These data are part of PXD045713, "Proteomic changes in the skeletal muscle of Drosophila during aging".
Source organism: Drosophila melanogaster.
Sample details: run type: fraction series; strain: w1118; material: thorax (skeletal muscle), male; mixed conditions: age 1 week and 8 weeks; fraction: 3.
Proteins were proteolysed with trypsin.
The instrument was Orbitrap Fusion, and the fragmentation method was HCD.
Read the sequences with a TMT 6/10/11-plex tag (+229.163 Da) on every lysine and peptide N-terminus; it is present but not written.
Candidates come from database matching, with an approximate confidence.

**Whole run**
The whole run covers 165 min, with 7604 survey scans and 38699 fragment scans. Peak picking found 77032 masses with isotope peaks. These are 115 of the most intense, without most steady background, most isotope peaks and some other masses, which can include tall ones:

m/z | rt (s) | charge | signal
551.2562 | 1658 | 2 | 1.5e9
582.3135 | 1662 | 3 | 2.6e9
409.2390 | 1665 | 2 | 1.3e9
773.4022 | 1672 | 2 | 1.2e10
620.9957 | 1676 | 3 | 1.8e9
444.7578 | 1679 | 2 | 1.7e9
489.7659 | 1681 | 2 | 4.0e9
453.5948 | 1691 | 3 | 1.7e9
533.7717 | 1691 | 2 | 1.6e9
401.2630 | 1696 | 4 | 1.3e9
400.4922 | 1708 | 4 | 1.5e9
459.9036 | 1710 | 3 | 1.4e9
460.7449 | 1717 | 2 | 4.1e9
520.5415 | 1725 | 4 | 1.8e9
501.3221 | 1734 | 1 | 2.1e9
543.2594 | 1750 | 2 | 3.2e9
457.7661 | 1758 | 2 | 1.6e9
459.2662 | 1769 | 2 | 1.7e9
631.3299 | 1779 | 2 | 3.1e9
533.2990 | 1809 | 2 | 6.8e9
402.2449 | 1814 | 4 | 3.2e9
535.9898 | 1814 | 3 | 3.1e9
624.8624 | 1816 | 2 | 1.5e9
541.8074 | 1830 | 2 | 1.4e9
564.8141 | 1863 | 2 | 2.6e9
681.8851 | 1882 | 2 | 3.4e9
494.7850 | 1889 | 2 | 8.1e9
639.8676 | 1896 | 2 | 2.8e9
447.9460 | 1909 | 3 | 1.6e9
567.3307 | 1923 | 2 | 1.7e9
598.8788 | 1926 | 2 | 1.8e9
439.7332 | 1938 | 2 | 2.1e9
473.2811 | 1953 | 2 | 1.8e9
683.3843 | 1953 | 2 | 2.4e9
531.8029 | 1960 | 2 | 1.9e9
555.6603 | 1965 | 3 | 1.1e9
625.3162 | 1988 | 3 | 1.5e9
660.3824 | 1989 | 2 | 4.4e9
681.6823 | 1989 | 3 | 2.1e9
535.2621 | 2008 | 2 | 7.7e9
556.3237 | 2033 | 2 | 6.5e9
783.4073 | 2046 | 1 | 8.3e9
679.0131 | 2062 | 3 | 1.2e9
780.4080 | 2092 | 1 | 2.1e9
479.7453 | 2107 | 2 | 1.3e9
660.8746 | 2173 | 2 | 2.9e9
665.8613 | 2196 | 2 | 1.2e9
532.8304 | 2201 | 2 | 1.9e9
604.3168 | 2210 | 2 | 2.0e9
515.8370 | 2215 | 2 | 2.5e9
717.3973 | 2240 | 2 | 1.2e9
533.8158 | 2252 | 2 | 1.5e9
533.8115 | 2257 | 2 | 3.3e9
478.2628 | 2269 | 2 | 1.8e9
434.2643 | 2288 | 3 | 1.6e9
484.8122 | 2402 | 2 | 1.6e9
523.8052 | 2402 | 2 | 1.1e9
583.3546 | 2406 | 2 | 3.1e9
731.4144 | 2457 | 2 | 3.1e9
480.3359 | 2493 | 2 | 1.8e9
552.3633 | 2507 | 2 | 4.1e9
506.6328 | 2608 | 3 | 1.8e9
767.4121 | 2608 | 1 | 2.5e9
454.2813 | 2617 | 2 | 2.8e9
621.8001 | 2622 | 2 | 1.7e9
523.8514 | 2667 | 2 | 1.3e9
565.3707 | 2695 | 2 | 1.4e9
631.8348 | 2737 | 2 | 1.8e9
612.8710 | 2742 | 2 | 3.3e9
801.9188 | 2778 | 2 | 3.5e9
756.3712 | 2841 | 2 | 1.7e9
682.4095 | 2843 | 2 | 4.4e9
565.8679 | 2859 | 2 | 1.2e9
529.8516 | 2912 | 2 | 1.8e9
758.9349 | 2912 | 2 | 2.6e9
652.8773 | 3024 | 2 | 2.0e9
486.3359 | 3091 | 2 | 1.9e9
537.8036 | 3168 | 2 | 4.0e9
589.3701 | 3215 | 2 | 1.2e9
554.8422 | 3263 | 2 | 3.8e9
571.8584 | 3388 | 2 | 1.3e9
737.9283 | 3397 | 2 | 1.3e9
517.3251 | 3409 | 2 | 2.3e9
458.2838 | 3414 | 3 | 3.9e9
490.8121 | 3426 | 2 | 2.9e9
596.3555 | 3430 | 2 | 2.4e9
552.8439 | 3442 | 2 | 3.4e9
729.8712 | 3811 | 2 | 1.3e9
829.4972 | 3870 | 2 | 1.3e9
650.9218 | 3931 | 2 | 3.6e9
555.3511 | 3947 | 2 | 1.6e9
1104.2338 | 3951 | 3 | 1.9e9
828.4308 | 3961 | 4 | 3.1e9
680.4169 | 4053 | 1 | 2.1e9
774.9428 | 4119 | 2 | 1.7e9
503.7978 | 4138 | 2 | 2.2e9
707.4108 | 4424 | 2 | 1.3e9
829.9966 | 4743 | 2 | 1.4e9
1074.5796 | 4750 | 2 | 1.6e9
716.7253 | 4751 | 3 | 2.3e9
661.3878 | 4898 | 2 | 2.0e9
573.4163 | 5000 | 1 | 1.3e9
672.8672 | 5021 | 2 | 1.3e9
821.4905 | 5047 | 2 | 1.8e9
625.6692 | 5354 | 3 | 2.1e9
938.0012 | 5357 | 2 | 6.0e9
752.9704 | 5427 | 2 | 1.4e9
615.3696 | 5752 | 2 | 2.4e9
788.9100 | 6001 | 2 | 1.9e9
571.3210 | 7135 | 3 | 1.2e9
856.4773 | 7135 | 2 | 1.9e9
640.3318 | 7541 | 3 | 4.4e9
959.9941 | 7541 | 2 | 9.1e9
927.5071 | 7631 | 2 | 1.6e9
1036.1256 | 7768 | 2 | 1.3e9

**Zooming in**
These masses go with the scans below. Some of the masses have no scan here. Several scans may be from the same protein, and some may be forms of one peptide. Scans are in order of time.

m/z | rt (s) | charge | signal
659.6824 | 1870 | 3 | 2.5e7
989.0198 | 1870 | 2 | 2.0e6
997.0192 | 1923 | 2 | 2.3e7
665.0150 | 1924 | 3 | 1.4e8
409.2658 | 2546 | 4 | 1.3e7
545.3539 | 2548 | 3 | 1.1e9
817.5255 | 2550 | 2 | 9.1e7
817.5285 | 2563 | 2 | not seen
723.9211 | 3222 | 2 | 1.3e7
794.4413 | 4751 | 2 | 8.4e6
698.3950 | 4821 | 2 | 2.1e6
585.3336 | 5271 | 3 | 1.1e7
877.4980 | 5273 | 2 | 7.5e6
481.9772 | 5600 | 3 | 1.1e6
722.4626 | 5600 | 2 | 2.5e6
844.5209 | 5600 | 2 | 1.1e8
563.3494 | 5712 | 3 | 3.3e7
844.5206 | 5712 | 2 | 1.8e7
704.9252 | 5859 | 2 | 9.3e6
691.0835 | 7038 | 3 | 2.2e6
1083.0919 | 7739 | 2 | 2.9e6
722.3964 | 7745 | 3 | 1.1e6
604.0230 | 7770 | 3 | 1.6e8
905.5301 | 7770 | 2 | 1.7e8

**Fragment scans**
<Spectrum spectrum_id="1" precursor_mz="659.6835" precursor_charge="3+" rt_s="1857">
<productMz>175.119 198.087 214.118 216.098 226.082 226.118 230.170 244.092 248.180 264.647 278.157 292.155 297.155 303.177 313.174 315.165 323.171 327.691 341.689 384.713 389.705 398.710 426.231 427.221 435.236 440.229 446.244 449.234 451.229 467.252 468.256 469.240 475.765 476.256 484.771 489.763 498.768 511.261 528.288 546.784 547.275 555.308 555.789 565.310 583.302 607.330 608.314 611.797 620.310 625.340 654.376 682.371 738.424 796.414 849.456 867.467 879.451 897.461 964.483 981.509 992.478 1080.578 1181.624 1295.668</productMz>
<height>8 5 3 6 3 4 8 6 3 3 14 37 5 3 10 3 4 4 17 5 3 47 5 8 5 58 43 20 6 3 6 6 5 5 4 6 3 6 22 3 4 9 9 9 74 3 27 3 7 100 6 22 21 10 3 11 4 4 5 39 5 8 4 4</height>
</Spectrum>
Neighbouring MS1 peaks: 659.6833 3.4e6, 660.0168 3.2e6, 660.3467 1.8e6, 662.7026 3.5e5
Peptide matches:
1. TDHVNTVNELPPQQR, probability 0.99
Protein: Uncharacterized protein, isoform C (Dmel\CG8547, Q0E980)
What each peak is: y1 = 175.119; int NT-H2O = 198.087; int VN = 214.118; int NT = 216.098; int NE-H2O = 226.082; int PQ = 226.118; tag ion = 230.170; int NE = 244.092; y4++ = 264.647; b3++ = 292.155; int VNT-H2O = 297.155; y2 = 303.177; y5++ = 313.174; int VNT = 315.165; int PPQ = 323.171; b4++ = 341.689; b5-H2O++ = 389.705; b5++ = 398.710; b6-H2O++ = 440.229; b2 = 446.244; b6++ = 449.234; int PPQQ = 451.229; b7-H2O++ = 489.763; b7++ = 498.768; y4-NH3 = 511.261; y4 = 528.288; b8-H2O++ = 546.784; b8-NH3++ = 547.275; a3 = 555.308; b8++ = 555.789; b3 = 583.302; y5-NH3 = 608.314; b9-NH3++ = 611.797; b9++ = 620.310; y5 = 625.340; a4 = 654.376; b4 = 682.371; y6 = 738.424; b5 = 796.414; y7-H2O = 849.456; y7 = 867.467; b6-H2O = 879.451; b6 = 897.461; y8-NH3 = 964.483; y8 = 981.509; y9 = 1080.578; y10 = 1181.624; y11 = 1295.668

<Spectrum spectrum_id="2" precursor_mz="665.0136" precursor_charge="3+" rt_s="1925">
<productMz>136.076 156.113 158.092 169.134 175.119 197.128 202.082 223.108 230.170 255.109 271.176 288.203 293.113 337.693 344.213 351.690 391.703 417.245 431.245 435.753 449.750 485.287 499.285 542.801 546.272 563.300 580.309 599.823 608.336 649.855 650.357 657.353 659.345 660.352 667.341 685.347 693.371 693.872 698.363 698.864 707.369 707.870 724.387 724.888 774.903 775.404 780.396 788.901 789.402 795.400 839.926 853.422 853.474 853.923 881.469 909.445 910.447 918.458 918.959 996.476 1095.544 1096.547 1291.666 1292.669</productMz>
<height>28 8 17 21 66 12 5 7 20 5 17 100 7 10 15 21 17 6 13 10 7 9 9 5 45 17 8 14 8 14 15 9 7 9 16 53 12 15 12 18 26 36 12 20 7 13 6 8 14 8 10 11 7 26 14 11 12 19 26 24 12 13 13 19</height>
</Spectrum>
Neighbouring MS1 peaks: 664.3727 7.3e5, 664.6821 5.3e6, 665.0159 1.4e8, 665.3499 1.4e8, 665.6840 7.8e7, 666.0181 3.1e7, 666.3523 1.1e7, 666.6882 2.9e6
Peptide matches:
1. NSDRPVVSNQSYEIR, probability 0.99
Protein: Uncharacterized protein, isoform C (Dmel\CG8547, Q0E980)
What each peak is: Imm-Y = 136.076; y1-NH3 = 158.092; int PV-CO = 169.134; y1 = 175.119; int PV = 197.128; int SN = 202.082; tag ion = 230.170; y2-NH3 = 271.176; y2 = 288.203; int YE = 293.113; b1 = 344.213; b4++ = 351.690; b5-NH3++ = 391.703; y3 = 417.245; b2 = 431.245; b6++ = 449.750; b7++ = 499.285; b8++ = 542.801; b3 = 546.272; y4 = 580.309; b9++ = 599.823; precursor-NH3+++ = 659.345; y5 = 667.341; b4-NH3 = 685.347; b11-H2O++ = 698.363; b11-H2O++ M+1 = 698.864; b11++ = 707.369; b11++ M+1 = 707.870; y12++ = 724.387; y12++ M+1 = 724.888; b12++ = 788.901; b12++ M+1 = 789.402; y6 = 795.400; b13++ = 853.422; b6-NH3 = 881.469; y7 = 909.445; y7 M+1 = 910.447; y8 = 996.476; y9 = 1095.544; y9 M+1 = 1096.547; y11 = 1291.666; y11 M+1 = 1292.669

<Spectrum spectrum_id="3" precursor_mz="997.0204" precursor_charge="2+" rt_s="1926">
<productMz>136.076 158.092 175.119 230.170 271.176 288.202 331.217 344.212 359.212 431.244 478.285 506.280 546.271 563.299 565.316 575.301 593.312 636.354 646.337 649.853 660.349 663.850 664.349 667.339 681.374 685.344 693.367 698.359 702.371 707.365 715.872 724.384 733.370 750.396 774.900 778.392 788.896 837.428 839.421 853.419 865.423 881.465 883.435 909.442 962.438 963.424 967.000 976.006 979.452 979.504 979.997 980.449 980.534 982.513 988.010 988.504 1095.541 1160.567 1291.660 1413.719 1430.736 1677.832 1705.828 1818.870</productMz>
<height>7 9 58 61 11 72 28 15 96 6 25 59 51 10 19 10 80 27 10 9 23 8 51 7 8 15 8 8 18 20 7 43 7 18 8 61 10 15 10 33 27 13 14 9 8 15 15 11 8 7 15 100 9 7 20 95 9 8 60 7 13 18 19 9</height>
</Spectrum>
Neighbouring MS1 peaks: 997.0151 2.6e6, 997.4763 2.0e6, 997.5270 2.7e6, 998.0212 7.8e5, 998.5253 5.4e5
The same neutral mass as scan 2, at another charge and at about the same time. Shared peaks include scan 2's b13++, y1, y2, y5, y7, y9, y11 and y12++.
Peptide matches:
1. NSDRPVVSNQSYEIR, probability 0.99
Protein: Uncharacterized protein, isoform C (Dmel\CG8547, Q0E980)
What each peak is: Imm-Y = 136.076; y1-NH3 = 158.092; y1 = 175.119; tag ion = 230.170; y2-NH3 = 271.176; y2 = 288.202; b1 = 344.212; b2 = 431.244; b3 = 546.271; y11++ = 646.337; b10++ = 663.850; y5 = 667.339; b4-NH3 = 685.344; b11-H2O++ = 698.359; b4 = 702.371; b11++ = 707.365; y12-NH3++ = 715.872; y12++ = 724.384; b12++ = 788.896; b13++ = 853.419; b6-NH3 = 881.465; y7 = 909.442; y8-NH3 = 979.452; b7-NH3 = 980.534; precursor-H2O++ = 988.010; precursor-NH3++ = 988.504; y9 = 1095.541; y11 = 1291.660; b11 = 1413.719; y12-NH3 = 1430.736; a13 = 1677.832; b13 = 1705.828

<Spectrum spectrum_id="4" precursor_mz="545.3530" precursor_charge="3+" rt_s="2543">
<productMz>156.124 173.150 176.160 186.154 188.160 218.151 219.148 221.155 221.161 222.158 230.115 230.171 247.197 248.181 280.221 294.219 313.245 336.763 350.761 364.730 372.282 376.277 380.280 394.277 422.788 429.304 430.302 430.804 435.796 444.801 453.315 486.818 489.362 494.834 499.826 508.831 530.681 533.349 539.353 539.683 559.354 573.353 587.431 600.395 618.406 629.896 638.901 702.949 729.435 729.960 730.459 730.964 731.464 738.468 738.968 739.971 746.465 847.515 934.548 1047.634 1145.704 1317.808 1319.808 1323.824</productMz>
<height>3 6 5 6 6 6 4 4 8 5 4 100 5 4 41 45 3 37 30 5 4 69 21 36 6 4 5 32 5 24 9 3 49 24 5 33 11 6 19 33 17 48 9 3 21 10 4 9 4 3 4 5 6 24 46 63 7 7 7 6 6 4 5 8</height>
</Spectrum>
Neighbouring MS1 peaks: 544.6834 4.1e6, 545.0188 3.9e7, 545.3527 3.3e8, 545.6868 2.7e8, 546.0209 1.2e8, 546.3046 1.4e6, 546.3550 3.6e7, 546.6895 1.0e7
Peptide matches:
1. KLSTQEIK, probability 0.99
Protein: Cytochrome c oxidase subunit 4 (COX4, Q9VIQ8)
What each peak is: int TQ = 230.115; tag ion = 230.171; b1++ = 294.219; b2++ = 350.761; y4-H2O++ = 364.730; y1 = 376.277; b3++ = 394.277; b4-H2O++ = 435.796; b4++ = 444.801; y2 = 489.362; b5-H2O++ = 499.826; b5++ = 508.831; precursor-H2O+++ = 539.353; precursor-NH3+++ = 539.683; b6++ = 573.353; b1 = 587.431; y3-H2O = 600.395; y3 = 618.406; b7++ = 629.896; y4-NH3 = 729.435; y4 = 746.465; y5 = 847.515; y6 = 934.548; y7 = 1047.634; b6 = 1145.704

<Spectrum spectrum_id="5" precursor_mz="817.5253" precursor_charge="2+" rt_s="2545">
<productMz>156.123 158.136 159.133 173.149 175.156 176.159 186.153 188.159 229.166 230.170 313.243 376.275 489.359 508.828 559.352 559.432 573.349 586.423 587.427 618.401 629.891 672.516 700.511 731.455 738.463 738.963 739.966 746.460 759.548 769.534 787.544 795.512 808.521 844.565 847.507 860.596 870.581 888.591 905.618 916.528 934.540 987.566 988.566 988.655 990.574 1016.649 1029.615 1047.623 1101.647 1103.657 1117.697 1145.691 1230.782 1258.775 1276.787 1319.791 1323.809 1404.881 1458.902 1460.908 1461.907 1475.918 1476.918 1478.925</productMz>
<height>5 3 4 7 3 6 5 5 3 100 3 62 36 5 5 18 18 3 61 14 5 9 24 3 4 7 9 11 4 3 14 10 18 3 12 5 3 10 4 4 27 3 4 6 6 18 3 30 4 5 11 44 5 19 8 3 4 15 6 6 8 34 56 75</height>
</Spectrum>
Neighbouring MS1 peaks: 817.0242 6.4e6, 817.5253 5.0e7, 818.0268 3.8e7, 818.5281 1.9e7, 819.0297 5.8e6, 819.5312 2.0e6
Same neutral mass as scan 4, at another charge and at about the same time. Shared peaks include that scan's b7++, y1, y2, y3, y4, y5, y6 and y7.
Peptide matches:
1. KLSTQEIK, probability 0.99
Protein: Cytochrome c oxidase subunit 4 (COX4, Q9VIQ8)
What each peak is: tag ion = 230.170; y1 = 376.275; y2 = 489.359; b5++ = 508.828; a1 = 559.432; b6++ = 573.349; b1 = 587.427; y3 = 618.401; b7++ = 629.891; a2 = 672.516; b2 = 700.511; y4 = 746.460; a3 = 759.548; b3-H2O = 769.534; b3 = 787.544; precursor-H2O++ = 808.521; y5 = 847.507; a4 = 860.596; b4-H2O = 870.581; b4 = 888.591; y6-H2O = 916.528; y6 = 934.540; a5 = 988.655; b5 = 1016.649; y7-H2O = 1029.615; y7 = 1047.623; a6 = 1117.697; b6 = 1145.691; a7 = 1230.782; b7 = 1258.775

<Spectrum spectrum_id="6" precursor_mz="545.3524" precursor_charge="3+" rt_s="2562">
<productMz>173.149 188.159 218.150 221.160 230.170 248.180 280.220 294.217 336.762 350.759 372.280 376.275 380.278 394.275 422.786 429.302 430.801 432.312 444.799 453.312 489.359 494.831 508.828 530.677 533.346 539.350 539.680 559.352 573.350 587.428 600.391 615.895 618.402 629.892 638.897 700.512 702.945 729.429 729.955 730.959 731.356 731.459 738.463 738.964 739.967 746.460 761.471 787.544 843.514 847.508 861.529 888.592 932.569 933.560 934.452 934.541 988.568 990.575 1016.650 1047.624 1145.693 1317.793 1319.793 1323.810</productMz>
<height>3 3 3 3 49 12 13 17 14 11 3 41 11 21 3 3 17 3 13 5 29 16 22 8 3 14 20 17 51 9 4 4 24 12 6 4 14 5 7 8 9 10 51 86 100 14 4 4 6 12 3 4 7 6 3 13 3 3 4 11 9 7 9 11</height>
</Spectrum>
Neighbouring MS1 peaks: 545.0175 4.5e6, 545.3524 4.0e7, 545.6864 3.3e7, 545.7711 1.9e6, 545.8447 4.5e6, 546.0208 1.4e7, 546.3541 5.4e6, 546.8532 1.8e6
Same neutral mass as scan 5, in a different charge state and at about the same time. Recurring here: scan 5's b7++, y1, y2, y3, y4, y5, y6 and y7.
Peptide matches:
1. KLSTQEIK, probability 0.99
Protein: Cytochrome c oxidase subunit 4 (COX4, Q9VIQ8)
What each peak is: tag ion = 230.170; b1++ = 294.217; b2++ = 350.759; y1 = 376.275; b3++ = 394.275; b4++ = 444.799; y2 = 489.359; b5++ = 508.828; precursor-H2O+++ = 539.350; precursor-NH3+++ = 539.680; b6++ = 573.350; b1 = 587.428; y3-H2O = 600.391; y3 = 618.402; b7++ = 629.892; b2 = 700.512; y4-NH3 = 729.429; y4 = 746.460; b3 = 787.544; y5 = 847.508; b4 = 888.592; y6 = 934.541; b5 = 1016.650; y7 = 1047.624; b6 = 1145.693

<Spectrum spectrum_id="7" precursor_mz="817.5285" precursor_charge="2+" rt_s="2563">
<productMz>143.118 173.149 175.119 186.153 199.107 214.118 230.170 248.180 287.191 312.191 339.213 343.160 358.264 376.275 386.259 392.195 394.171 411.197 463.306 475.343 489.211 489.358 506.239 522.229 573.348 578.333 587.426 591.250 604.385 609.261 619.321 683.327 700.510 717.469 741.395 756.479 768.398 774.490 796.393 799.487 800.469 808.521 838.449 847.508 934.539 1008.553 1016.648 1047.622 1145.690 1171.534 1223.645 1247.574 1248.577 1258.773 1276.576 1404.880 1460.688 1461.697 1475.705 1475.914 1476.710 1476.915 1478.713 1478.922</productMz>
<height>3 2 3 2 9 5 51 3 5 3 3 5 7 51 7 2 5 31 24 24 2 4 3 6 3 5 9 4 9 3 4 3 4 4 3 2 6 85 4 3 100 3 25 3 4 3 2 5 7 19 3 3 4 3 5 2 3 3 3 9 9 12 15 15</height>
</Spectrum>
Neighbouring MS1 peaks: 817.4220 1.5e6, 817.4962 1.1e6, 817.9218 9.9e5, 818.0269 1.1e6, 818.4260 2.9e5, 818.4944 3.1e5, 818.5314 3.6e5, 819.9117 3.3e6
Same neutral mass as scan 4, in a different charge state and at about the same time. Recurring here: that scan's b1, b6, b6++, y1, y2, y5, y6 and y7.
Peptide matches:
1. KLSTQEIK, probability 0.90
Protein: Cytochrome c oxidase subunit 4 (COX4, Q9VIQ8)
What each peak is: tag ion = 230.170; y1-H2O = 358.264; y1 = 376.275; y2 = 489.358; b6++ = 573.348; b1 = 587.426; b2 = 700.510; precursor-H2O++ = 808.521; y5 = 847.508; y6 = 934.539; b5 = 1016.648; y7 = 1047.622; b6 = 1145.690; b7 = 1258.773

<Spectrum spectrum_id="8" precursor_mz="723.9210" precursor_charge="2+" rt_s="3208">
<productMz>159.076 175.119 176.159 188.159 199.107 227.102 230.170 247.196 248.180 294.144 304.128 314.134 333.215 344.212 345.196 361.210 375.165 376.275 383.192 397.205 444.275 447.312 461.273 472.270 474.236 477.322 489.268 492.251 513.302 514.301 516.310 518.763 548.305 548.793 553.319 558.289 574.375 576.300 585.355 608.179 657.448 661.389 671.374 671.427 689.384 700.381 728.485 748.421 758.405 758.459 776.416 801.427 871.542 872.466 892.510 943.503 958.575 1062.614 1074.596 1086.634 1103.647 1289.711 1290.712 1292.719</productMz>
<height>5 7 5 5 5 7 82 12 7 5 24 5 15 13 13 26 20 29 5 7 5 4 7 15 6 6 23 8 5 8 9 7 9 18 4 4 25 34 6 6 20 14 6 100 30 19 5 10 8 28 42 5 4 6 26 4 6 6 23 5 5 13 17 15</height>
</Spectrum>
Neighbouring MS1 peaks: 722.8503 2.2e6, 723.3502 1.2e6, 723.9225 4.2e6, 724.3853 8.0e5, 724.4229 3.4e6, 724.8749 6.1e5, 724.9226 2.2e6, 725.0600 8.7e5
Peptide matches:
1. MQSLSPPTK, probability 0.99
Protein: Mitoferrin (mfrn, Q9VAY3)
What each peak is: int PT = 199.107; tag ion = 230.170; a1 = 333.215; b1 = 361.210; y1 = 376.275; int SPPT = 383.192; a2 = 461.273; y2 = 477.322; b2 = 489.268; a3 = 548.305; b3-H2O = 558.289; y3 = 574.375; b3 = 576.300; a4 = 661.389; b4-H2O = 671.374; y4 = 671.427; b4 = 689.384; a5 = 748.421; b5-H2O = 758.405; y5 = 758.459; b5 = 776.416; y6 = 871.542; y7 = 958.575; y8 = 1086.634

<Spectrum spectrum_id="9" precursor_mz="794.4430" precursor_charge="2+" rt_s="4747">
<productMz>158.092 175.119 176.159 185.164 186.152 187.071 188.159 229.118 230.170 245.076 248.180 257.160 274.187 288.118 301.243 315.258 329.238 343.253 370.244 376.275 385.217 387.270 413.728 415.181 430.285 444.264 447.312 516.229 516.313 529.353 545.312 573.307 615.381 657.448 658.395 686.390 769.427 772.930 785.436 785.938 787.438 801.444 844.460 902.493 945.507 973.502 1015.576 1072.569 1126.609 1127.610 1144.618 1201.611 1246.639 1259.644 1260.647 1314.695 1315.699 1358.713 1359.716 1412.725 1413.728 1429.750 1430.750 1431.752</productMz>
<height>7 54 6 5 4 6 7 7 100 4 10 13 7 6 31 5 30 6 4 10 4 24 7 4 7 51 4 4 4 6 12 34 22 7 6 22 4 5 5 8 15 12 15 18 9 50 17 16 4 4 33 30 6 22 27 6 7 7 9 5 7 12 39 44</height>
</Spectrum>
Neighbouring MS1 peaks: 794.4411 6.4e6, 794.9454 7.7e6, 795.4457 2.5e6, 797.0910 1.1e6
Peptide matches:
1. VDELTGEVEIVR, probability 0.99
Protein: JNK-interacting protein 3 (syd, Q9GQF1)
What each peak is: y1-NH3 = 158.092; y1 = 175.119; int GE = 187.071; int EV = 229.118; tag ion = 230.170; int DE = 245.076; y2-NH3 = 257.160; y2 = 274.187; int TGE = 288.118; a1 = 301.243; b1 = 329.238; y3-NH3 = 370.244; y3 = 387.270; int GEVE = 415.181; b2 = 444.264; y4 = 516.313; a3 = 545.312; b3 = 573.307; y5 = 615.381; a4 = 658.395; b4 = 686.390; b5-H2O = 769.427; precursor-H2O++ = 785.436; precursor-H2O++ M+1 = 785.938; b5 = 787.438; y7 = 801.444; b6 = 844.460; y8 = 902.493; a7 = 945.507; b7 = 973.502; y9 = 1015.576; b8 = 1072.569; y10-H2O = 1126.609; y10-H2O M+1 = 1127.610; y10 = 1144.618; b9 = 1201.611; y11 = 1259.644; y11 M+1 = 1260.647; b10 = 1314.695; b10 M+1 = 1315.699

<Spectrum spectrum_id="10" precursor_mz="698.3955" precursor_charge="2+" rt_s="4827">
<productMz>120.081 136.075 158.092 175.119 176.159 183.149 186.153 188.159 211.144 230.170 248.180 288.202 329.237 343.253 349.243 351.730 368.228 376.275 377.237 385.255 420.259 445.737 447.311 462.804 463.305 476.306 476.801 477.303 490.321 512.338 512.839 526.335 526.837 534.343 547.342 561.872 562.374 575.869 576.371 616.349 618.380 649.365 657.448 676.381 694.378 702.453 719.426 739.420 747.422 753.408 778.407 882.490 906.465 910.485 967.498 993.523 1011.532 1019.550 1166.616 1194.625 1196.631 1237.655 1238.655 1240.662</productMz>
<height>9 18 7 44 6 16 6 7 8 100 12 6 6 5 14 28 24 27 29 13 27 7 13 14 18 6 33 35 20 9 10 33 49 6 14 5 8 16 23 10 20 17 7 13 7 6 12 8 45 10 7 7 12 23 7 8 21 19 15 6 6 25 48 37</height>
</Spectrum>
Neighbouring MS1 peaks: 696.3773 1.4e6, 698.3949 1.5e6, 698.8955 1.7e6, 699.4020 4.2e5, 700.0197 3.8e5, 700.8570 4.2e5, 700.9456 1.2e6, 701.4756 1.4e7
Peptide matches:
1. FLQEYTPIR, probability 0.99
Protein: Symplekin (Sym, Q8MSU4)
What each peak is: Imm-F = 120.081; Imm-Y = 136.075; y1-NH3 = 158.092; y1 = 175.119; tag ion = 230.170; y2 = 288.202; a1 = 349.243; y3-NH3 = 368.228; b1 = 377.237; y3 = 385.255; b2 = 490.321; b3 = 618.380; y5 = 649.365; a4 = 719.426; b4 = 747.422; y6 = 778.407; a5 = 882.490; y7 = 906.465; b5 = 910.485; b6-H2O = 993.523; b6 = 1011.532; y8 = 1019.550

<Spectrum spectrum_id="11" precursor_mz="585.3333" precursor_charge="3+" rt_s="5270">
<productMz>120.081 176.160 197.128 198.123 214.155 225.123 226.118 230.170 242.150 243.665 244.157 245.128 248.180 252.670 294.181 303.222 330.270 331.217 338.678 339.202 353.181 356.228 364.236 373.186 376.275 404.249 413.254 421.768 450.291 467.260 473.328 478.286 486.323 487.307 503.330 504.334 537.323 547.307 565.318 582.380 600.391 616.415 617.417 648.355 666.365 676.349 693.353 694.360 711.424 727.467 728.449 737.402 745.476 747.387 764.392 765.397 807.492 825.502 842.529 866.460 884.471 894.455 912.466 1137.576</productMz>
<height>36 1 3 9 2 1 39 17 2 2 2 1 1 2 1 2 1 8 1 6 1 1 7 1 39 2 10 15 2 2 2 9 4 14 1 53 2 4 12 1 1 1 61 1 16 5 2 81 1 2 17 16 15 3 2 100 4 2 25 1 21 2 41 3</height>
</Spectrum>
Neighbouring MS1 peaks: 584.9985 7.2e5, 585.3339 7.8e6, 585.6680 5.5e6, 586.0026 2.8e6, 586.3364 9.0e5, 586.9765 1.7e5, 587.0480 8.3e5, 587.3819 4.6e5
Peptide matches:
1. TFSEAFPQLQK, probability 0.99
Protein: FI14346p (CG4950-RB, D5SHQ3)
What each peak is: Imm-F = 120.081; int PQ-CO = 198.123; int QL-CO = 214.155; int PQ = 226.118; tag ion = 230.170; int QL = 242.150; y2-NH3++ = 244.157; int FP = 245.128; y2++ = 252.670; a1 = 303.222; b1 = 331.217; int PQL = 339.202; int FPQ = 373.186; y1 = 376.275; y5-NH3++ = 413.254; y5++ = 421.768; a2 = 450.291; int PQLQ = 467.260; b2 = 478.286; y2-H2O = 486.323; y2-NH3 = 487.307; y2 = 504.334; a3 = 537.323; b3-H2O = 547.307; b3 = 565.318; y3-NH3 = 600.391; y3 = 617.417; a4 = 666.365; b4-H2O = 676.349; b4 = 694.360; y4-H2O = 727.467; y4-NH3 = 728.449; a5 = 737.402; y4 = 745.476; b5-H2O = 747.387; b5 = 765.397; y5-NH3 = 825.502; y5 = 842.529; a6 = 884.471; b6-H2O = 894.455; b6 = 912.466; b8 = 1137.576

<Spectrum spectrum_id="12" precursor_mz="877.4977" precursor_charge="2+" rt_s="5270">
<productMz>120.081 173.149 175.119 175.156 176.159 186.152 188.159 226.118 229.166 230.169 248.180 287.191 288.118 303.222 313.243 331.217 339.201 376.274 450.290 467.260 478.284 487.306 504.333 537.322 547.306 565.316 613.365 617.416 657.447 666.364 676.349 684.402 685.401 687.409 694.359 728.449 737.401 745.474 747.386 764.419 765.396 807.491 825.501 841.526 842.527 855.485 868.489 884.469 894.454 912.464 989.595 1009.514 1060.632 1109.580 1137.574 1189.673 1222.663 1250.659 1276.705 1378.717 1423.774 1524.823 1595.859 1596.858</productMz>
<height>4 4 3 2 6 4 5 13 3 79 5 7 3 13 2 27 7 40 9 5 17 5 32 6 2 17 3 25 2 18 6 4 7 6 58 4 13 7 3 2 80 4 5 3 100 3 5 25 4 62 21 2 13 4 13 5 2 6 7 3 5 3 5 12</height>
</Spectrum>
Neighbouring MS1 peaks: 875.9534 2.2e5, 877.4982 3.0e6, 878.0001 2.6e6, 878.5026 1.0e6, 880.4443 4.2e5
Same neutral mass as scan 11, in a different charge state and at about the same time. Shared peaks include scan 11's b5, b6, b8, y1, y2, y3, y4 and y5.
Peptide matches:
1. TFSEAFPQLQK, probability 0.99
Protein: FI14346p (CG4950-RB, D5SHQ3)
What each peak is: Imm-F = 120.081; int PQ = 226.118; tag ion = 230.169; int SEA = 288.118; a1 = 303.222; b1 = 331.217; int PQL = 339.201; y1 = 376.274; a2 = 450.290; int PQLQ = 467.260; b2 = 478.284; y2-NH3 = 487.306; y2 = 504.333; a3 = 537.322; b3-H2O = 547.306; b3 = 565.316; y3 = 617.416; a4 = 666.364; b4-H2O = 676.349; b4 = 694.359; y4-NH3 = 728.449; a5 = 737.401; y4 = 745.474; b5-H2O = 747.386; b5 = 765.396; y5-NH3 = 825.501; y5 = 842.527; precursor-H2O++ = 868.489; a6 = 884.469; b6-H2O = 894.454; b6 = 912.464; y6 = 989.595; b7 = 1009.514; y7 = 1060.632; a8 = 1109.580; b8 = 1137.574; y8 = 1189.673; a9 = 1222.663; b9 = 1250.659; y9 = 1276.705; b10 = 1378.717; y10 = 1423.774

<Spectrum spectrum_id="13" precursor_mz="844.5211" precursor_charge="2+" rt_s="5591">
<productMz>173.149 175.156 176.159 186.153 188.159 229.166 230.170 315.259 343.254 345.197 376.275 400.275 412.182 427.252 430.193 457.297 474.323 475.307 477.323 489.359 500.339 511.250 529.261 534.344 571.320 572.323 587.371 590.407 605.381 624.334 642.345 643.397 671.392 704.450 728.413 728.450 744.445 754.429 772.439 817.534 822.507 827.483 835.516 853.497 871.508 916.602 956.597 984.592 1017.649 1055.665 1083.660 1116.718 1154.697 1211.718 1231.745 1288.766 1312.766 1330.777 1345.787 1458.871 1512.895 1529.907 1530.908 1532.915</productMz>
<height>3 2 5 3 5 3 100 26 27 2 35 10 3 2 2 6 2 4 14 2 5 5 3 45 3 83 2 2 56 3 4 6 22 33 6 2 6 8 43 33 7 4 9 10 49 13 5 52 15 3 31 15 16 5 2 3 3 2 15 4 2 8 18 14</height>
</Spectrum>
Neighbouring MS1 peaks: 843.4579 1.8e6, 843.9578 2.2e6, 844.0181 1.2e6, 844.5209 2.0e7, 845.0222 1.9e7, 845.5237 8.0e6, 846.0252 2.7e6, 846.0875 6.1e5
Peptide matches:
1. IGGDVTVLVAGTK, probability 0.99
Protein: LD07532p (wal, Q7KLW5)
What each peak is: tag ion = 230.170; a1 = 315.259; b1 = 343.254; y1 = 376.275; b2 = 400.275; b3 = 457.297; y2 = 477.323; y3 = 534.344; b4 = 572.323; y4-H2O = 587.371; y4 = 605.381; a5 = 643.397; b5 = 671.392; y5 = 704.450; a6 = 744.445; b6-H2O = 754.429; b6 = 772.439; y6 = 817.534; precursor-H2O++ = 835.516; b7-H2O = 853.497; b7 = 871.508; y7 = 916.602; a8 = 956.597; b8 = 984.592; y8 = 1017.649; a9 = 1055.665; b9 = 1083.660; y9 = 1116.718; b10 = 1154.697; b11 = 1211.718; y10 = 1231.745; y11 = 1288.766; b12 = 1312.766; y12 = 1345.787

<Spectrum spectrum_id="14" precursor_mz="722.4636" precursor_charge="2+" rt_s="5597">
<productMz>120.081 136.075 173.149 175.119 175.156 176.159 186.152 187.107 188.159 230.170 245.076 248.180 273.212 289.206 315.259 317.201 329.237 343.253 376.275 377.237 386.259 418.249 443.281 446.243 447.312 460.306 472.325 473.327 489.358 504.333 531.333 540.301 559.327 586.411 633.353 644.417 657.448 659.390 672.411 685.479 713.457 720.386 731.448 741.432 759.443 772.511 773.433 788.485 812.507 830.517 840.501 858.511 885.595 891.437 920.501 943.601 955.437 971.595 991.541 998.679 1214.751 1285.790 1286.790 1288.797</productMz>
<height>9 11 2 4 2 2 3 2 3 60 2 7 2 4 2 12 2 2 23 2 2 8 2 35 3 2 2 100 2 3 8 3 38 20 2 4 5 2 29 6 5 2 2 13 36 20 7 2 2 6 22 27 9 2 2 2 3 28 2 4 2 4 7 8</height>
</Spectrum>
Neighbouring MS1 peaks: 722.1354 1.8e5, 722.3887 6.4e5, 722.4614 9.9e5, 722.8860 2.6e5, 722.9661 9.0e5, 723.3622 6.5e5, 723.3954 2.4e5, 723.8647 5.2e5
Peptide matches:
1. SELISVLPK, probability 0.99
Protein: Symplekin (Sym, Q8MSU4)
What each peak is: int SV = 187.107; tag ion = 230.170; a1 = 289.206; b1 = 317.201; y1 = 376.275; a2 = 418.249; b2 = 446.243; y2 = 473.327; a3 = 531.333; b3 = 559.327; y3 = 586.411; a4 = 644.417; b4 = 672.411; y4 = 685.479; precursor-H2O++ = 713.457; a5 = 731.448; b5-H2O = 741.432; b5 = 759.443; y5 = 772.511; a6 = 830.517; b6-H2O = 840.501; b6 = 858.511; y6 = 885.595; a7 = 943.601; b7 = 971.595; y7 = 998.679

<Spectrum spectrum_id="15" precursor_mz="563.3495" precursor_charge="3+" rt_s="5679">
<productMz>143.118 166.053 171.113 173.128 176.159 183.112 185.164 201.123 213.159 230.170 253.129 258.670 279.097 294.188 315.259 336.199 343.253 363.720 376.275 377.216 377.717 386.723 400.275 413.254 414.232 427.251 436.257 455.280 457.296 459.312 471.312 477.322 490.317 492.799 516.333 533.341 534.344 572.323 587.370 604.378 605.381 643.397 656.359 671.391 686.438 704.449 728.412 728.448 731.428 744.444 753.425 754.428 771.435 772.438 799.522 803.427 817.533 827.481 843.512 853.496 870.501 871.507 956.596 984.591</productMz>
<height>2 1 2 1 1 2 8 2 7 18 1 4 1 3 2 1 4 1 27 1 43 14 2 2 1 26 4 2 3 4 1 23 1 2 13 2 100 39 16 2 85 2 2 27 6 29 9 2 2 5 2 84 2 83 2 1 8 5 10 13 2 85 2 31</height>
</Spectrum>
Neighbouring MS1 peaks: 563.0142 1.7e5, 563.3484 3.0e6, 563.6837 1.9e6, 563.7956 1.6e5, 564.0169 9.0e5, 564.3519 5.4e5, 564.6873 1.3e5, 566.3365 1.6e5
Same neutral mass as scan 13, in a different charge state. The peaks in common include scan 13's b7, b8, y1, y2, y3, y4, y5 and y6.
Peptide matches:
1. IGGDVTVLVAGTK, probability 0.99
Protein: LD07532p (wal, Q7KLW5)
What each peak is: int VA-CO = 143.118; int VA = 171.113; int VT-CO = 173.128; int VT-H2O = 183.112; int VL-CO = 185.164; int VT = 201.123; int VL = 213.159; tag ion = 230.170; y3-H2O++ = 258.670; y4-H2O++ = 294.188; a1 = 315.259; b1 = 343.253; y1 = 376.275; b2 = 400.275; b3 = 457.296; y2-H2O = 459.312; y2 = 477.322; y3-H2O = 516.333; y3 = 534.344; b4 = 572.323; y4-H2O = 587.370; y4 = 605.381; a5 = 643.397; b5 = 671.391; y5-H2O = 686.438; y5 = 704.449; a6 = 744.444; b6-H2O = 754.428; b6 = 772.438; y6-H2O = 799.522; y6 = 817.533; a7 = 843.512; b7-H2O = 853.496; b7 = 871.507; a8 = 956.596; b8 = 984.591

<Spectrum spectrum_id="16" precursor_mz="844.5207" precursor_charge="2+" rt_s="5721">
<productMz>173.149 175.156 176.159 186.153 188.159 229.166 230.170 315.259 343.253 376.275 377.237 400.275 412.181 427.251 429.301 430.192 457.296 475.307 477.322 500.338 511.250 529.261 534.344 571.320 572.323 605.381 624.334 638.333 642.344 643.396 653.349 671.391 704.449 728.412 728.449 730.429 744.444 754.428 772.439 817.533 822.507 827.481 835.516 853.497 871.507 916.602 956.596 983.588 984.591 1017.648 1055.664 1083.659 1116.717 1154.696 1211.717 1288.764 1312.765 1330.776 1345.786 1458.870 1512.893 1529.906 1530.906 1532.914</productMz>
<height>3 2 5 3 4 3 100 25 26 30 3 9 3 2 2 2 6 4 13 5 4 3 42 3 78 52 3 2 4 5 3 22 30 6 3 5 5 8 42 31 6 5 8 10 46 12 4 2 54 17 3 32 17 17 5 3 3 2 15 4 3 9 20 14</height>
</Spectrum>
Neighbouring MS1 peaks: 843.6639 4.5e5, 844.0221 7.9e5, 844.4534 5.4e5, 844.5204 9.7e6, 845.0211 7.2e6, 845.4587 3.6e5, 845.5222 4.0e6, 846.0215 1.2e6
Same neutral mass as scan 15, at another charge. Recurring here: that scan's b7, b8, y1, y2, y3, y4, y5 and y6.
Peptide matches:
1. IGGDVTVLVAGTK, probability 0.99
Protein: LD07532p (wal, Q7KLW5)
What each peak is: tag ion = 230.170; a1 = 315.259; b1 = 343.253; y1 = 376.275; b2 = 400.275; a3 = 429.301; b3 = 457.296; y2 = 477.322; y3 = 534.344; b4 = 572.323; y4 = 605.381; a5 = 643.396; b5 = 671.391; y5 = 704.449; a6 = 744.444; b6-H2O = 754.428; b6 = 772.439; y6 = 817.533; precursor-H2O++ = 835.516; b7-H2O = 853.497; b7 = 871.507; y7 = 916.602; a8 = 956.596; b8 = 984.591; y8 = 1017.648; a9 = 1055.664; b9 = 1083.659; y9 = 1116.717; b10 = 1154.696; b11 = 1211.717; y11 = 1288.764; b12 = 1312.765; y12 = 1345.786

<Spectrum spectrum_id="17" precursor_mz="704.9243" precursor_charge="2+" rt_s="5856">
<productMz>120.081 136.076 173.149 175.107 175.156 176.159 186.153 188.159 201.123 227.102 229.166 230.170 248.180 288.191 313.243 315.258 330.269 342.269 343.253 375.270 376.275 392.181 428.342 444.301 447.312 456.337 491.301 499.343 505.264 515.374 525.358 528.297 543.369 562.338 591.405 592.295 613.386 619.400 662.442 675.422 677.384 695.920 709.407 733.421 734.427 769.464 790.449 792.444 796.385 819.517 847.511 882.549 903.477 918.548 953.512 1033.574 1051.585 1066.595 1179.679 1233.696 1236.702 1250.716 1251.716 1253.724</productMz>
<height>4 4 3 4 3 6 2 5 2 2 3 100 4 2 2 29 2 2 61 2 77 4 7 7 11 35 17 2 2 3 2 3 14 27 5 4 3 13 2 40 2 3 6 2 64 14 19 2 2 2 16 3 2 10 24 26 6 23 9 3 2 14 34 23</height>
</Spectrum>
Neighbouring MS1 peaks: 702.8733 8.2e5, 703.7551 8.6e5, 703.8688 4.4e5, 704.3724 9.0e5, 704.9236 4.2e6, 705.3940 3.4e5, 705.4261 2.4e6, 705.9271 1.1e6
Peptide matches:
1. LLYDLADK, probability 0.99
Protein: LD07532p (wal, Q7KLW5)
What each peak is: Imm-Y = 136.076; tag ion = 230.170; a1 = 315.258; b1 = 343.253; y1 = 376.275; int LYD = 392.181; a2 = 428.342; b2 = 456.337; y2 = 491.301; int LYDL = 505.264; y3 = 562.338; a3 = 591.405; b3 = 619.400; y4 = 675.422; precursor-H2O++ = 695.920; b4 = 734.427; y5 = 790.449; a5 = 819.517; b5 = 847.511; b6 = 918.548; y6 = 953.512; b7 = 1033.574; y7 = 1066.595

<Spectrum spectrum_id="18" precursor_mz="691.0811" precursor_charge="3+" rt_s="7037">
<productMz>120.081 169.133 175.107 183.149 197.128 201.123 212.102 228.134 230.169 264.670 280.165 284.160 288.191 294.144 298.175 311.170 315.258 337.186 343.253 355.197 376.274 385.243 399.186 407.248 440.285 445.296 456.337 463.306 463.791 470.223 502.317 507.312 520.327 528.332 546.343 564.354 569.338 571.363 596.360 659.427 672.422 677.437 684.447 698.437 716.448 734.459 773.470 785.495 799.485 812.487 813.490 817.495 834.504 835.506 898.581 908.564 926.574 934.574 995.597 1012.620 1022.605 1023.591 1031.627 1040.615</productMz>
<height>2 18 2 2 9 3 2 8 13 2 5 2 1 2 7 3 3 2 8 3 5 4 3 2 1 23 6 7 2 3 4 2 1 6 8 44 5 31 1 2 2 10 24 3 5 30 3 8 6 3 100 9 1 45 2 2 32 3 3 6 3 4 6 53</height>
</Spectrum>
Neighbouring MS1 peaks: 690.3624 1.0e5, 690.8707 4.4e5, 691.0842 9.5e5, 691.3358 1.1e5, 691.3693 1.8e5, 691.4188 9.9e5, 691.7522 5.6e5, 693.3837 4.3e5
Peptide matches:
1. IIDLEINPVTGLTSK, probability 0.99
Protein: Cytochrome c oxidase subunit 4 (COX4, Q9VIQ8)
What each peak is: int PV-CO = 169.133; int PV = 197.128; int VT = 201.123; int NP = 212.102; int IN = 228.134; tag ion = 230.169; int PVT-H2O = 280.165; int PVT = 298.175; int NPV = 311.170; a1 = 315.258; b1 = 343.253; int PVTG = 355.197; y1 = 376.274; y2-H2O = 445.296; b2 = 456.337; y2 = 463.306; y8-H2O++ = 507.312; y3-H2O = 546.343; y3 = 564.354; b3 = 571.363; y4-H2O = 659.427; y4 = 677.437; b4 = 684.447; y5-H2O = 716.448; y5 = 734.459; a5 = 785.495; b5 = 813.490; y6-H2O = 817.495; y6 = 835.506; a6 = 898.581; b6-H2O = 908.564; b6 = 926.574; y7 = 934.574; a7 = 1012.620; b7-H2O = 1022.605; b7-NH3 = 1023.591; y8 = 1031.627; b7 = 1040.615

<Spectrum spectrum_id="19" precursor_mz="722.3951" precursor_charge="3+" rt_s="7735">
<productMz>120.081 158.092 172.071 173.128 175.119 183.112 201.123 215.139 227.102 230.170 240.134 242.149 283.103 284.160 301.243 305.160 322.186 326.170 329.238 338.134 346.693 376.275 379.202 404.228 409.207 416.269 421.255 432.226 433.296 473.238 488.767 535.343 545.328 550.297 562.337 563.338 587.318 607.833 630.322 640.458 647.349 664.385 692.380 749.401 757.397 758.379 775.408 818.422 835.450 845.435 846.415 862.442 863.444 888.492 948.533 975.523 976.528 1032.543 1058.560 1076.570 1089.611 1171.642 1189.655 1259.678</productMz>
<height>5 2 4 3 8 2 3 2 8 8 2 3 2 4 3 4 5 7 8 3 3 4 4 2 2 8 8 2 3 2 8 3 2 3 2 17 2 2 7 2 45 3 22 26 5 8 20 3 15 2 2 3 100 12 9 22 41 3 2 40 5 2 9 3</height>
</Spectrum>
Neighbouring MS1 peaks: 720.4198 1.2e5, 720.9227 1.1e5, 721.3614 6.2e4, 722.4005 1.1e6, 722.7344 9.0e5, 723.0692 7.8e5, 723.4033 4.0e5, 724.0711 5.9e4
Peptide matches:
1. VSFEGNLLTSIQPEVFR, probability 0.99
Protein: FI14346p (CG4950-RB, D5SHQ3)
What each peak is: Imm-F = 120.081; y1-NH3 = 158.092; int GN = 172.071; int SI-CO = 173.128; y1 = 175.119; int SI-H2O = 183.112; int SI = 201.123; int LT = 215.139; int PE = 227.102; tag ion = 230.170; int IQ = 242.149; a1 = 301.243; y2-NH3 = 305.160; y2 = 322.186; int PEV = 326.170; b1 = 329.238; y6-H2O++ = 379.202; y3-NH3 = 404.228; b2 = 416.269; y3 = 421.255; int PEVF = 473.238; a3 = 535.343; b3-H2O = 545.328; y4 = 550.297; b3 = 563.338; y5-NH3 = 630.322; y5 = 647.349; a4 = 664.385; b4 = 692.380; b5 = 749.401; y6-H2O = 757.397; y6-NH3 = 758.379; y6 = 775.408; a6 = 835.450; b6-H2O = 845.435; b6-NH3 = 846.415; b6 = 863.444; y7 = 888.492; a7 = 948.533; y8 = 975.523; b7 = 976.528; y9-H2O = 1058.560; y9 = 1076.570; b8 = 1089.611; y10-H2O = 1171.642; y10 = 1189.655; b10-H2O = 1259.678

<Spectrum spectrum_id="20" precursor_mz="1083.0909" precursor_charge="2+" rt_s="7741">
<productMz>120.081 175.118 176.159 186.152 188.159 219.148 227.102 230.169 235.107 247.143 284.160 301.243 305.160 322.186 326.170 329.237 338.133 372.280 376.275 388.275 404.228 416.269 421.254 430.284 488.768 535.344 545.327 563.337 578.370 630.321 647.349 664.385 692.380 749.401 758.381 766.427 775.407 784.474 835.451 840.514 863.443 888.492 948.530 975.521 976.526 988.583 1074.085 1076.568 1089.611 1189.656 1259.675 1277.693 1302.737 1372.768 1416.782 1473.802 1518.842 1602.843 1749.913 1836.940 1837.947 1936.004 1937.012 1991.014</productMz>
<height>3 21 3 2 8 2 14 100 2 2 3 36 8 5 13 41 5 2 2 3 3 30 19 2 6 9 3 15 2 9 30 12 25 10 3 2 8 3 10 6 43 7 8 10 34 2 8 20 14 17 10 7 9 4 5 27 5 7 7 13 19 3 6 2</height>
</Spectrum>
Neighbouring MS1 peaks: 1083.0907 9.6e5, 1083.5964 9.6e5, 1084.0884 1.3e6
Same neutral mass as scan 19, in a different charge state and at about the same time. Recurring here: that scan's y2, y3, y5, y6, y7, y8, y9 and y10.
Peptide matches:
1. VSFEGNLLTSIQPEVFR, probability 0.99
Protein: FI14346p (CG4950-RB, D5SHQ3)
What each peak is: Imm-F = 120.081; y1 = 175.118; int VF-CO = 219.148; int PE = 227.102; tag ion = 230.169; int SF = 235.107; int VF = 247.143; a1 = 301.243; y2-NH3 = 305.160; y2 = 322.186; int PEV = 326.170; b1 = 329.237; a2 = 388.275; y3-NH3 = 404.228; b2 = 416.269; y3 = 421.254; a3 = 535.344; b3-H2O = 545.327; b3 = 563.337; y5-NH3 = 630.321; y5 = 647.349; a4 = 664.385; b4 = 692.380; b5 = 749.401; y6-NH3 = 758.381; y6 = 775.407; a6 = 835.451; b6 = 863.443; y7 = 888.492; a7 = 948.530; y8 = 975.521; b7 = 976.526; precursor-H2O++ = 1074.085; y9 = 1076.568; b8 = 1089.611; y10 = 1189.656; b10-H2O = 1259.675; b10 = 1277.693; y11 = 1302.737; b11-H2O = 1372.768; y12 = 1416.782; y13 = 1473.802; b12 = 1518.842; y14 = 1602.843; y15 = 1749.913; y16 = 1836.940; y16 M+1 = 1837.947

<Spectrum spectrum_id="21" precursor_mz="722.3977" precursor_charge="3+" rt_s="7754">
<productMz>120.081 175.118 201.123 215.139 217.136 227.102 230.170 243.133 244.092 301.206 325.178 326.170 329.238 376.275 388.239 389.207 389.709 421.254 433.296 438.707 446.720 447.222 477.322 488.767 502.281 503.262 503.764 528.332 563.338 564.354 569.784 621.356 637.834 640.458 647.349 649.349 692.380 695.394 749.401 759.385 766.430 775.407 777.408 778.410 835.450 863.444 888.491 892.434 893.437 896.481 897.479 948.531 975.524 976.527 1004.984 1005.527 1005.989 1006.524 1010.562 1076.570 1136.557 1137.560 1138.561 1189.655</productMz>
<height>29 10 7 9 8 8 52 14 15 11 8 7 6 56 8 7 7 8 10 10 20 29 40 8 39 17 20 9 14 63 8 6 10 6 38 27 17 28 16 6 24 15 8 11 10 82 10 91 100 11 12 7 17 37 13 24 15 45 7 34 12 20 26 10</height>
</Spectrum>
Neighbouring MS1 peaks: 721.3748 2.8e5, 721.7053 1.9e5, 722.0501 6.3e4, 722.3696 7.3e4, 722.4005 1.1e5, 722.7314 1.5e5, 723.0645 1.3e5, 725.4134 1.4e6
Same neutral mass as scan 20, in a different charge state and at about the same time. Shared peaks include scan 20's y1, y3, y5, y6, y7, y8, y9 and y10.
Peptide matches:
1. VSFEGNLLTSIQPEVFR, probability 0.99
Protein: FI14346p (CG4950-RB, D5SHQ3)
What each peak is: Imm-F = 120.081; y1 = 175.118; tag ion = 230.170; int PEV = 326.170; b1 = 329.238; y3 = 421.254; b3 = 563.338; y5 = 647.349; b4 = 692.380; b5 = 749.401; y6 = 775.407; a6 = 835.450; b6 = 863.444; y7 = 888.491; a7 = 948.531; y8 = 975.524; b7 = 976.527; y9 = 1076.570; y10 = 1189.655

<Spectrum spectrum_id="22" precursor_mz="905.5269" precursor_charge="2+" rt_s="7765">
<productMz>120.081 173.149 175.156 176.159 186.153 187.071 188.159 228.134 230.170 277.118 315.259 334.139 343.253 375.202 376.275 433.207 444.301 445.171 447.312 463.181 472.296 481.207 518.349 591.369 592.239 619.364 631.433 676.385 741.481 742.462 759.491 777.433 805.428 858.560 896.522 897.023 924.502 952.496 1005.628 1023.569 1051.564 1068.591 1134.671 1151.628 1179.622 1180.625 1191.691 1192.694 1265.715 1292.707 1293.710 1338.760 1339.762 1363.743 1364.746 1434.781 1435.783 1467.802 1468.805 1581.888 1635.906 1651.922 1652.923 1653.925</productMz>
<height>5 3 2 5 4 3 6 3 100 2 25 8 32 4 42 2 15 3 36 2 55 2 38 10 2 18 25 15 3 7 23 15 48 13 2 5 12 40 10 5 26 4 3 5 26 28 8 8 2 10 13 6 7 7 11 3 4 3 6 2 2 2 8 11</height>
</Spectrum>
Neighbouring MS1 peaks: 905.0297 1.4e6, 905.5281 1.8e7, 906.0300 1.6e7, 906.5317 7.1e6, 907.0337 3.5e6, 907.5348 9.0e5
Peptide matches:
1. LEFGEFVQLAAK, probability 0.99
Protein: Troponin C, isoform 3 (TpnC73F, P47949)
What each peak is: Imm-F = 120.081; int GE = 187.071; int VQ = 228.134; tag ion = 230.170; int EF = 277.118; a1 = 315.259; int EFG = 334.139; b1 = 343.253; int FVQ = 375.202; y1 = 376.275; int GEFV = 433.207; a2 = 444.301; y2 = 447.312; int EFGE = 463.181; b2 = 472.296; int FGEF = 481.207; y3 = 518.349; a3 = 591.369; b3 = 619.364; y4 = 631.433; b4 = 676.385; y5-NH3 = 742.462; y5 = 759.491; a5 = 777.433; b5 = 805.428; y6 = 858.560; precursor-H2O++ = 896.522; precursor-NH3++ = 897.023; a6 = 924.502; b6 = 952.496; y7 = 1005.628; a7 = 1023.569; b7 = 1051.564; y8 = 1134.671; a8 = 1151.628; b8 = 1179.622; b8 M+1 = 1180.625; y9 = 1191.691; y9 M+1 = 1192.694; b9 = 1292.707; b9 M+1 = 1293.710; y10 = 1338.760; y10 M+1 = 1339.762; b10 = 1363.743; b10 M+1 = 1364.746; b11 = 1434.781; b11 M+1 = 1435.783; y11 = 1467.802

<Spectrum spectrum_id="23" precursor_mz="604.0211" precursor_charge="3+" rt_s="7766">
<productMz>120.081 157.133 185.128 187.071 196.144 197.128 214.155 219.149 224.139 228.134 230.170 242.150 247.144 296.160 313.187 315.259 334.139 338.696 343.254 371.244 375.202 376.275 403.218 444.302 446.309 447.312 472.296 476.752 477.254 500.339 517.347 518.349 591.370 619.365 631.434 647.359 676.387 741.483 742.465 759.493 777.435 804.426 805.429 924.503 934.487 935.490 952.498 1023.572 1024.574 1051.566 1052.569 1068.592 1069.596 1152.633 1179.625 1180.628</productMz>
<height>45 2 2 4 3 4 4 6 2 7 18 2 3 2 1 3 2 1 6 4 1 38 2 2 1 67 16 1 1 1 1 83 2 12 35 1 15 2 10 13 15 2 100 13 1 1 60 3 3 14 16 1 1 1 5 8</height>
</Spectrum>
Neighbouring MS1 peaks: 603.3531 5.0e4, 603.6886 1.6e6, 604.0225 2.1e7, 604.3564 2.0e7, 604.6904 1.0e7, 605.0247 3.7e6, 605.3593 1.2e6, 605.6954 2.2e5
The same neutral mass as scan 22, in a different charge state and at about the same time. The peaks in common include that scan's b6, b7, b8, y1, y2, y3, y4 and y5.
Peptide matches:
1. LEFGEFVQLAAK, probability 0.99
Protein: Troponin C, isoform 3 (TpnC73F, P47949)
What each peak is: Imm-F = 120.081; int LA-CO = 157.133; int LA = 185.128; int GE = 187.071; int QL-CO = 214.155; int FV-CO = 219.149; int VQ = 228.134; tag ion = 230.170; int QL = 242.150; int FV = 247.144; int QLA = 313.187; a1 = 315.259; int EFG = 334.139; b1 = 343.254; int FVQ = 375.202; y1 = 376.275; a2 = 444.302; y2 = 447.312; b2 = 472.296; y3-H2O = 500.339; y3 = 518.349; a3 = 591.370; b3 = 619.365; y4 = 631.434; b4 = 676.387; y5-NH3 = 742.465; y5 = 759.493; a5 = 777.435; b5 = 805.429; a6 = 924.503; b6-H2O = 934.487; b6-H2O M+1 = 935.490; b6 = 952.498; a7 = 1023.572; a7 M+1 = 1024.574; b7 = 1051.566; b7 M+1 = 1052.569; b8 = 1179.625

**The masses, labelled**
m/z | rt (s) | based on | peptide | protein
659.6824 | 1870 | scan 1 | TDHVNTVNELPPQQR | Uncharacterized protein, isoform C (Q0E980)
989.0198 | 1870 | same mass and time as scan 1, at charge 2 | TDHVNTVNELPPQQR | Uncharacterized protein, isoform C (Q0E980)
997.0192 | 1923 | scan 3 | NSDRPVVSNQSYEIR | Uncharacterized protein, isoform C (Q0E980)
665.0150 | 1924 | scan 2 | NSDRPVVSNQSYEIR | Uncharacterized protein, isoform C (Q0E980)
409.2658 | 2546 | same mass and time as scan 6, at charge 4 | KLSTQEIK | COX4
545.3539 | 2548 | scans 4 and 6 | KLSTQEIK | COX4
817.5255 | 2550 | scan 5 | KLSTQEIK | COX4
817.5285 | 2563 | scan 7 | KLSTQEIK | COX4
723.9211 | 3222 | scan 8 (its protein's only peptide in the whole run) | MQSLSPPTK | mfrn (rests on one peptide)
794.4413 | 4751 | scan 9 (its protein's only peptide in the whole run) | VDELTGEVEIVR | syd (rests on one peptide)
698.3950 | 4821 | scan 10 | FLQEYTPIR | Sym
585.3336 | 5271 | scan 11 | TFSEAFPQLQK | FI14346p (D5SHQ3)
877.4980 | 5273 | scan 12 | TFSEAFPQLQK | FI14346p (D5SHQ3)
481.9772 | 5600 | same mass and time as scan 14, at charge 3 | SELISVLPK | Sym
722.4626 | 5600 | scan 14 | SELISVLPK | Sym
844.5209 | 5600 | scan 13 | IGGDVTVLVAGTK | wal
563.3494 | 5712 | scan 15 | IGGDVTVLVAGTK | wal
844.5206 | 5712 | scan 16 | IGGDVTVLVAGTK | wal
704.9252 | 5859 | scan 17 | LLYDLADK | wal
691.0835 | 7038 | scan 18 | IIDLEINPVTGLTSK | COX4
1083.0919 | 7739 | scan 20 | VSFEGNLLTSIQPEVFR | FI14346p (D5SHQ3)
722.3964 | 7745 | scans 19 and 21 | VSFEGNLLTSIQPEVFR | FI14346p (D5SHQ3)
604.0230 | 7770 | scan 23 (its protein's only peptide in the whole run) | LEFGEFVQLAAK | TpnC73F (rests on one peptide)
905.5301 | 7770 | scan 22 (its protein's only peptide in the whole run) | LEFGEFVQLAAK | TpnC73F (rests on one peptide)

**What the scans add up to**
- Scans 1, 2 and 3: 2 peptides of Uncharacterized protein, isoform C (Dmel\CG8547, Q0E980). These scans cover residues 306-320 and 360-374 of its 618 residues.
- Scans 4, 5, 6, 7 and 18: 2 peptides of Cytochrome c oxidase subunit 4 (COX4, Q9VIQ8). These scans cover residues 85-92 and 158-172 of its 182 residues.
- Scans 10 and 14: 2 peptides of Symplekin (Sym, Q8MSU4). These scans cover residues 422-430 and 901-909 of its 1165 residues.
- Scans 11, 12, 19, 20 and 21: 2 peptides of FI14346p (CG4950-RB, D5SHQ3). These scans cover residues 200-216 and 418-428 of its 579 residues.
- Scans 13, 15, 16 and 17: 2 peptides of LD07532p (wal, Q7KLW5). These scans cover residues 56-68 and 243-250 of its 340 residues.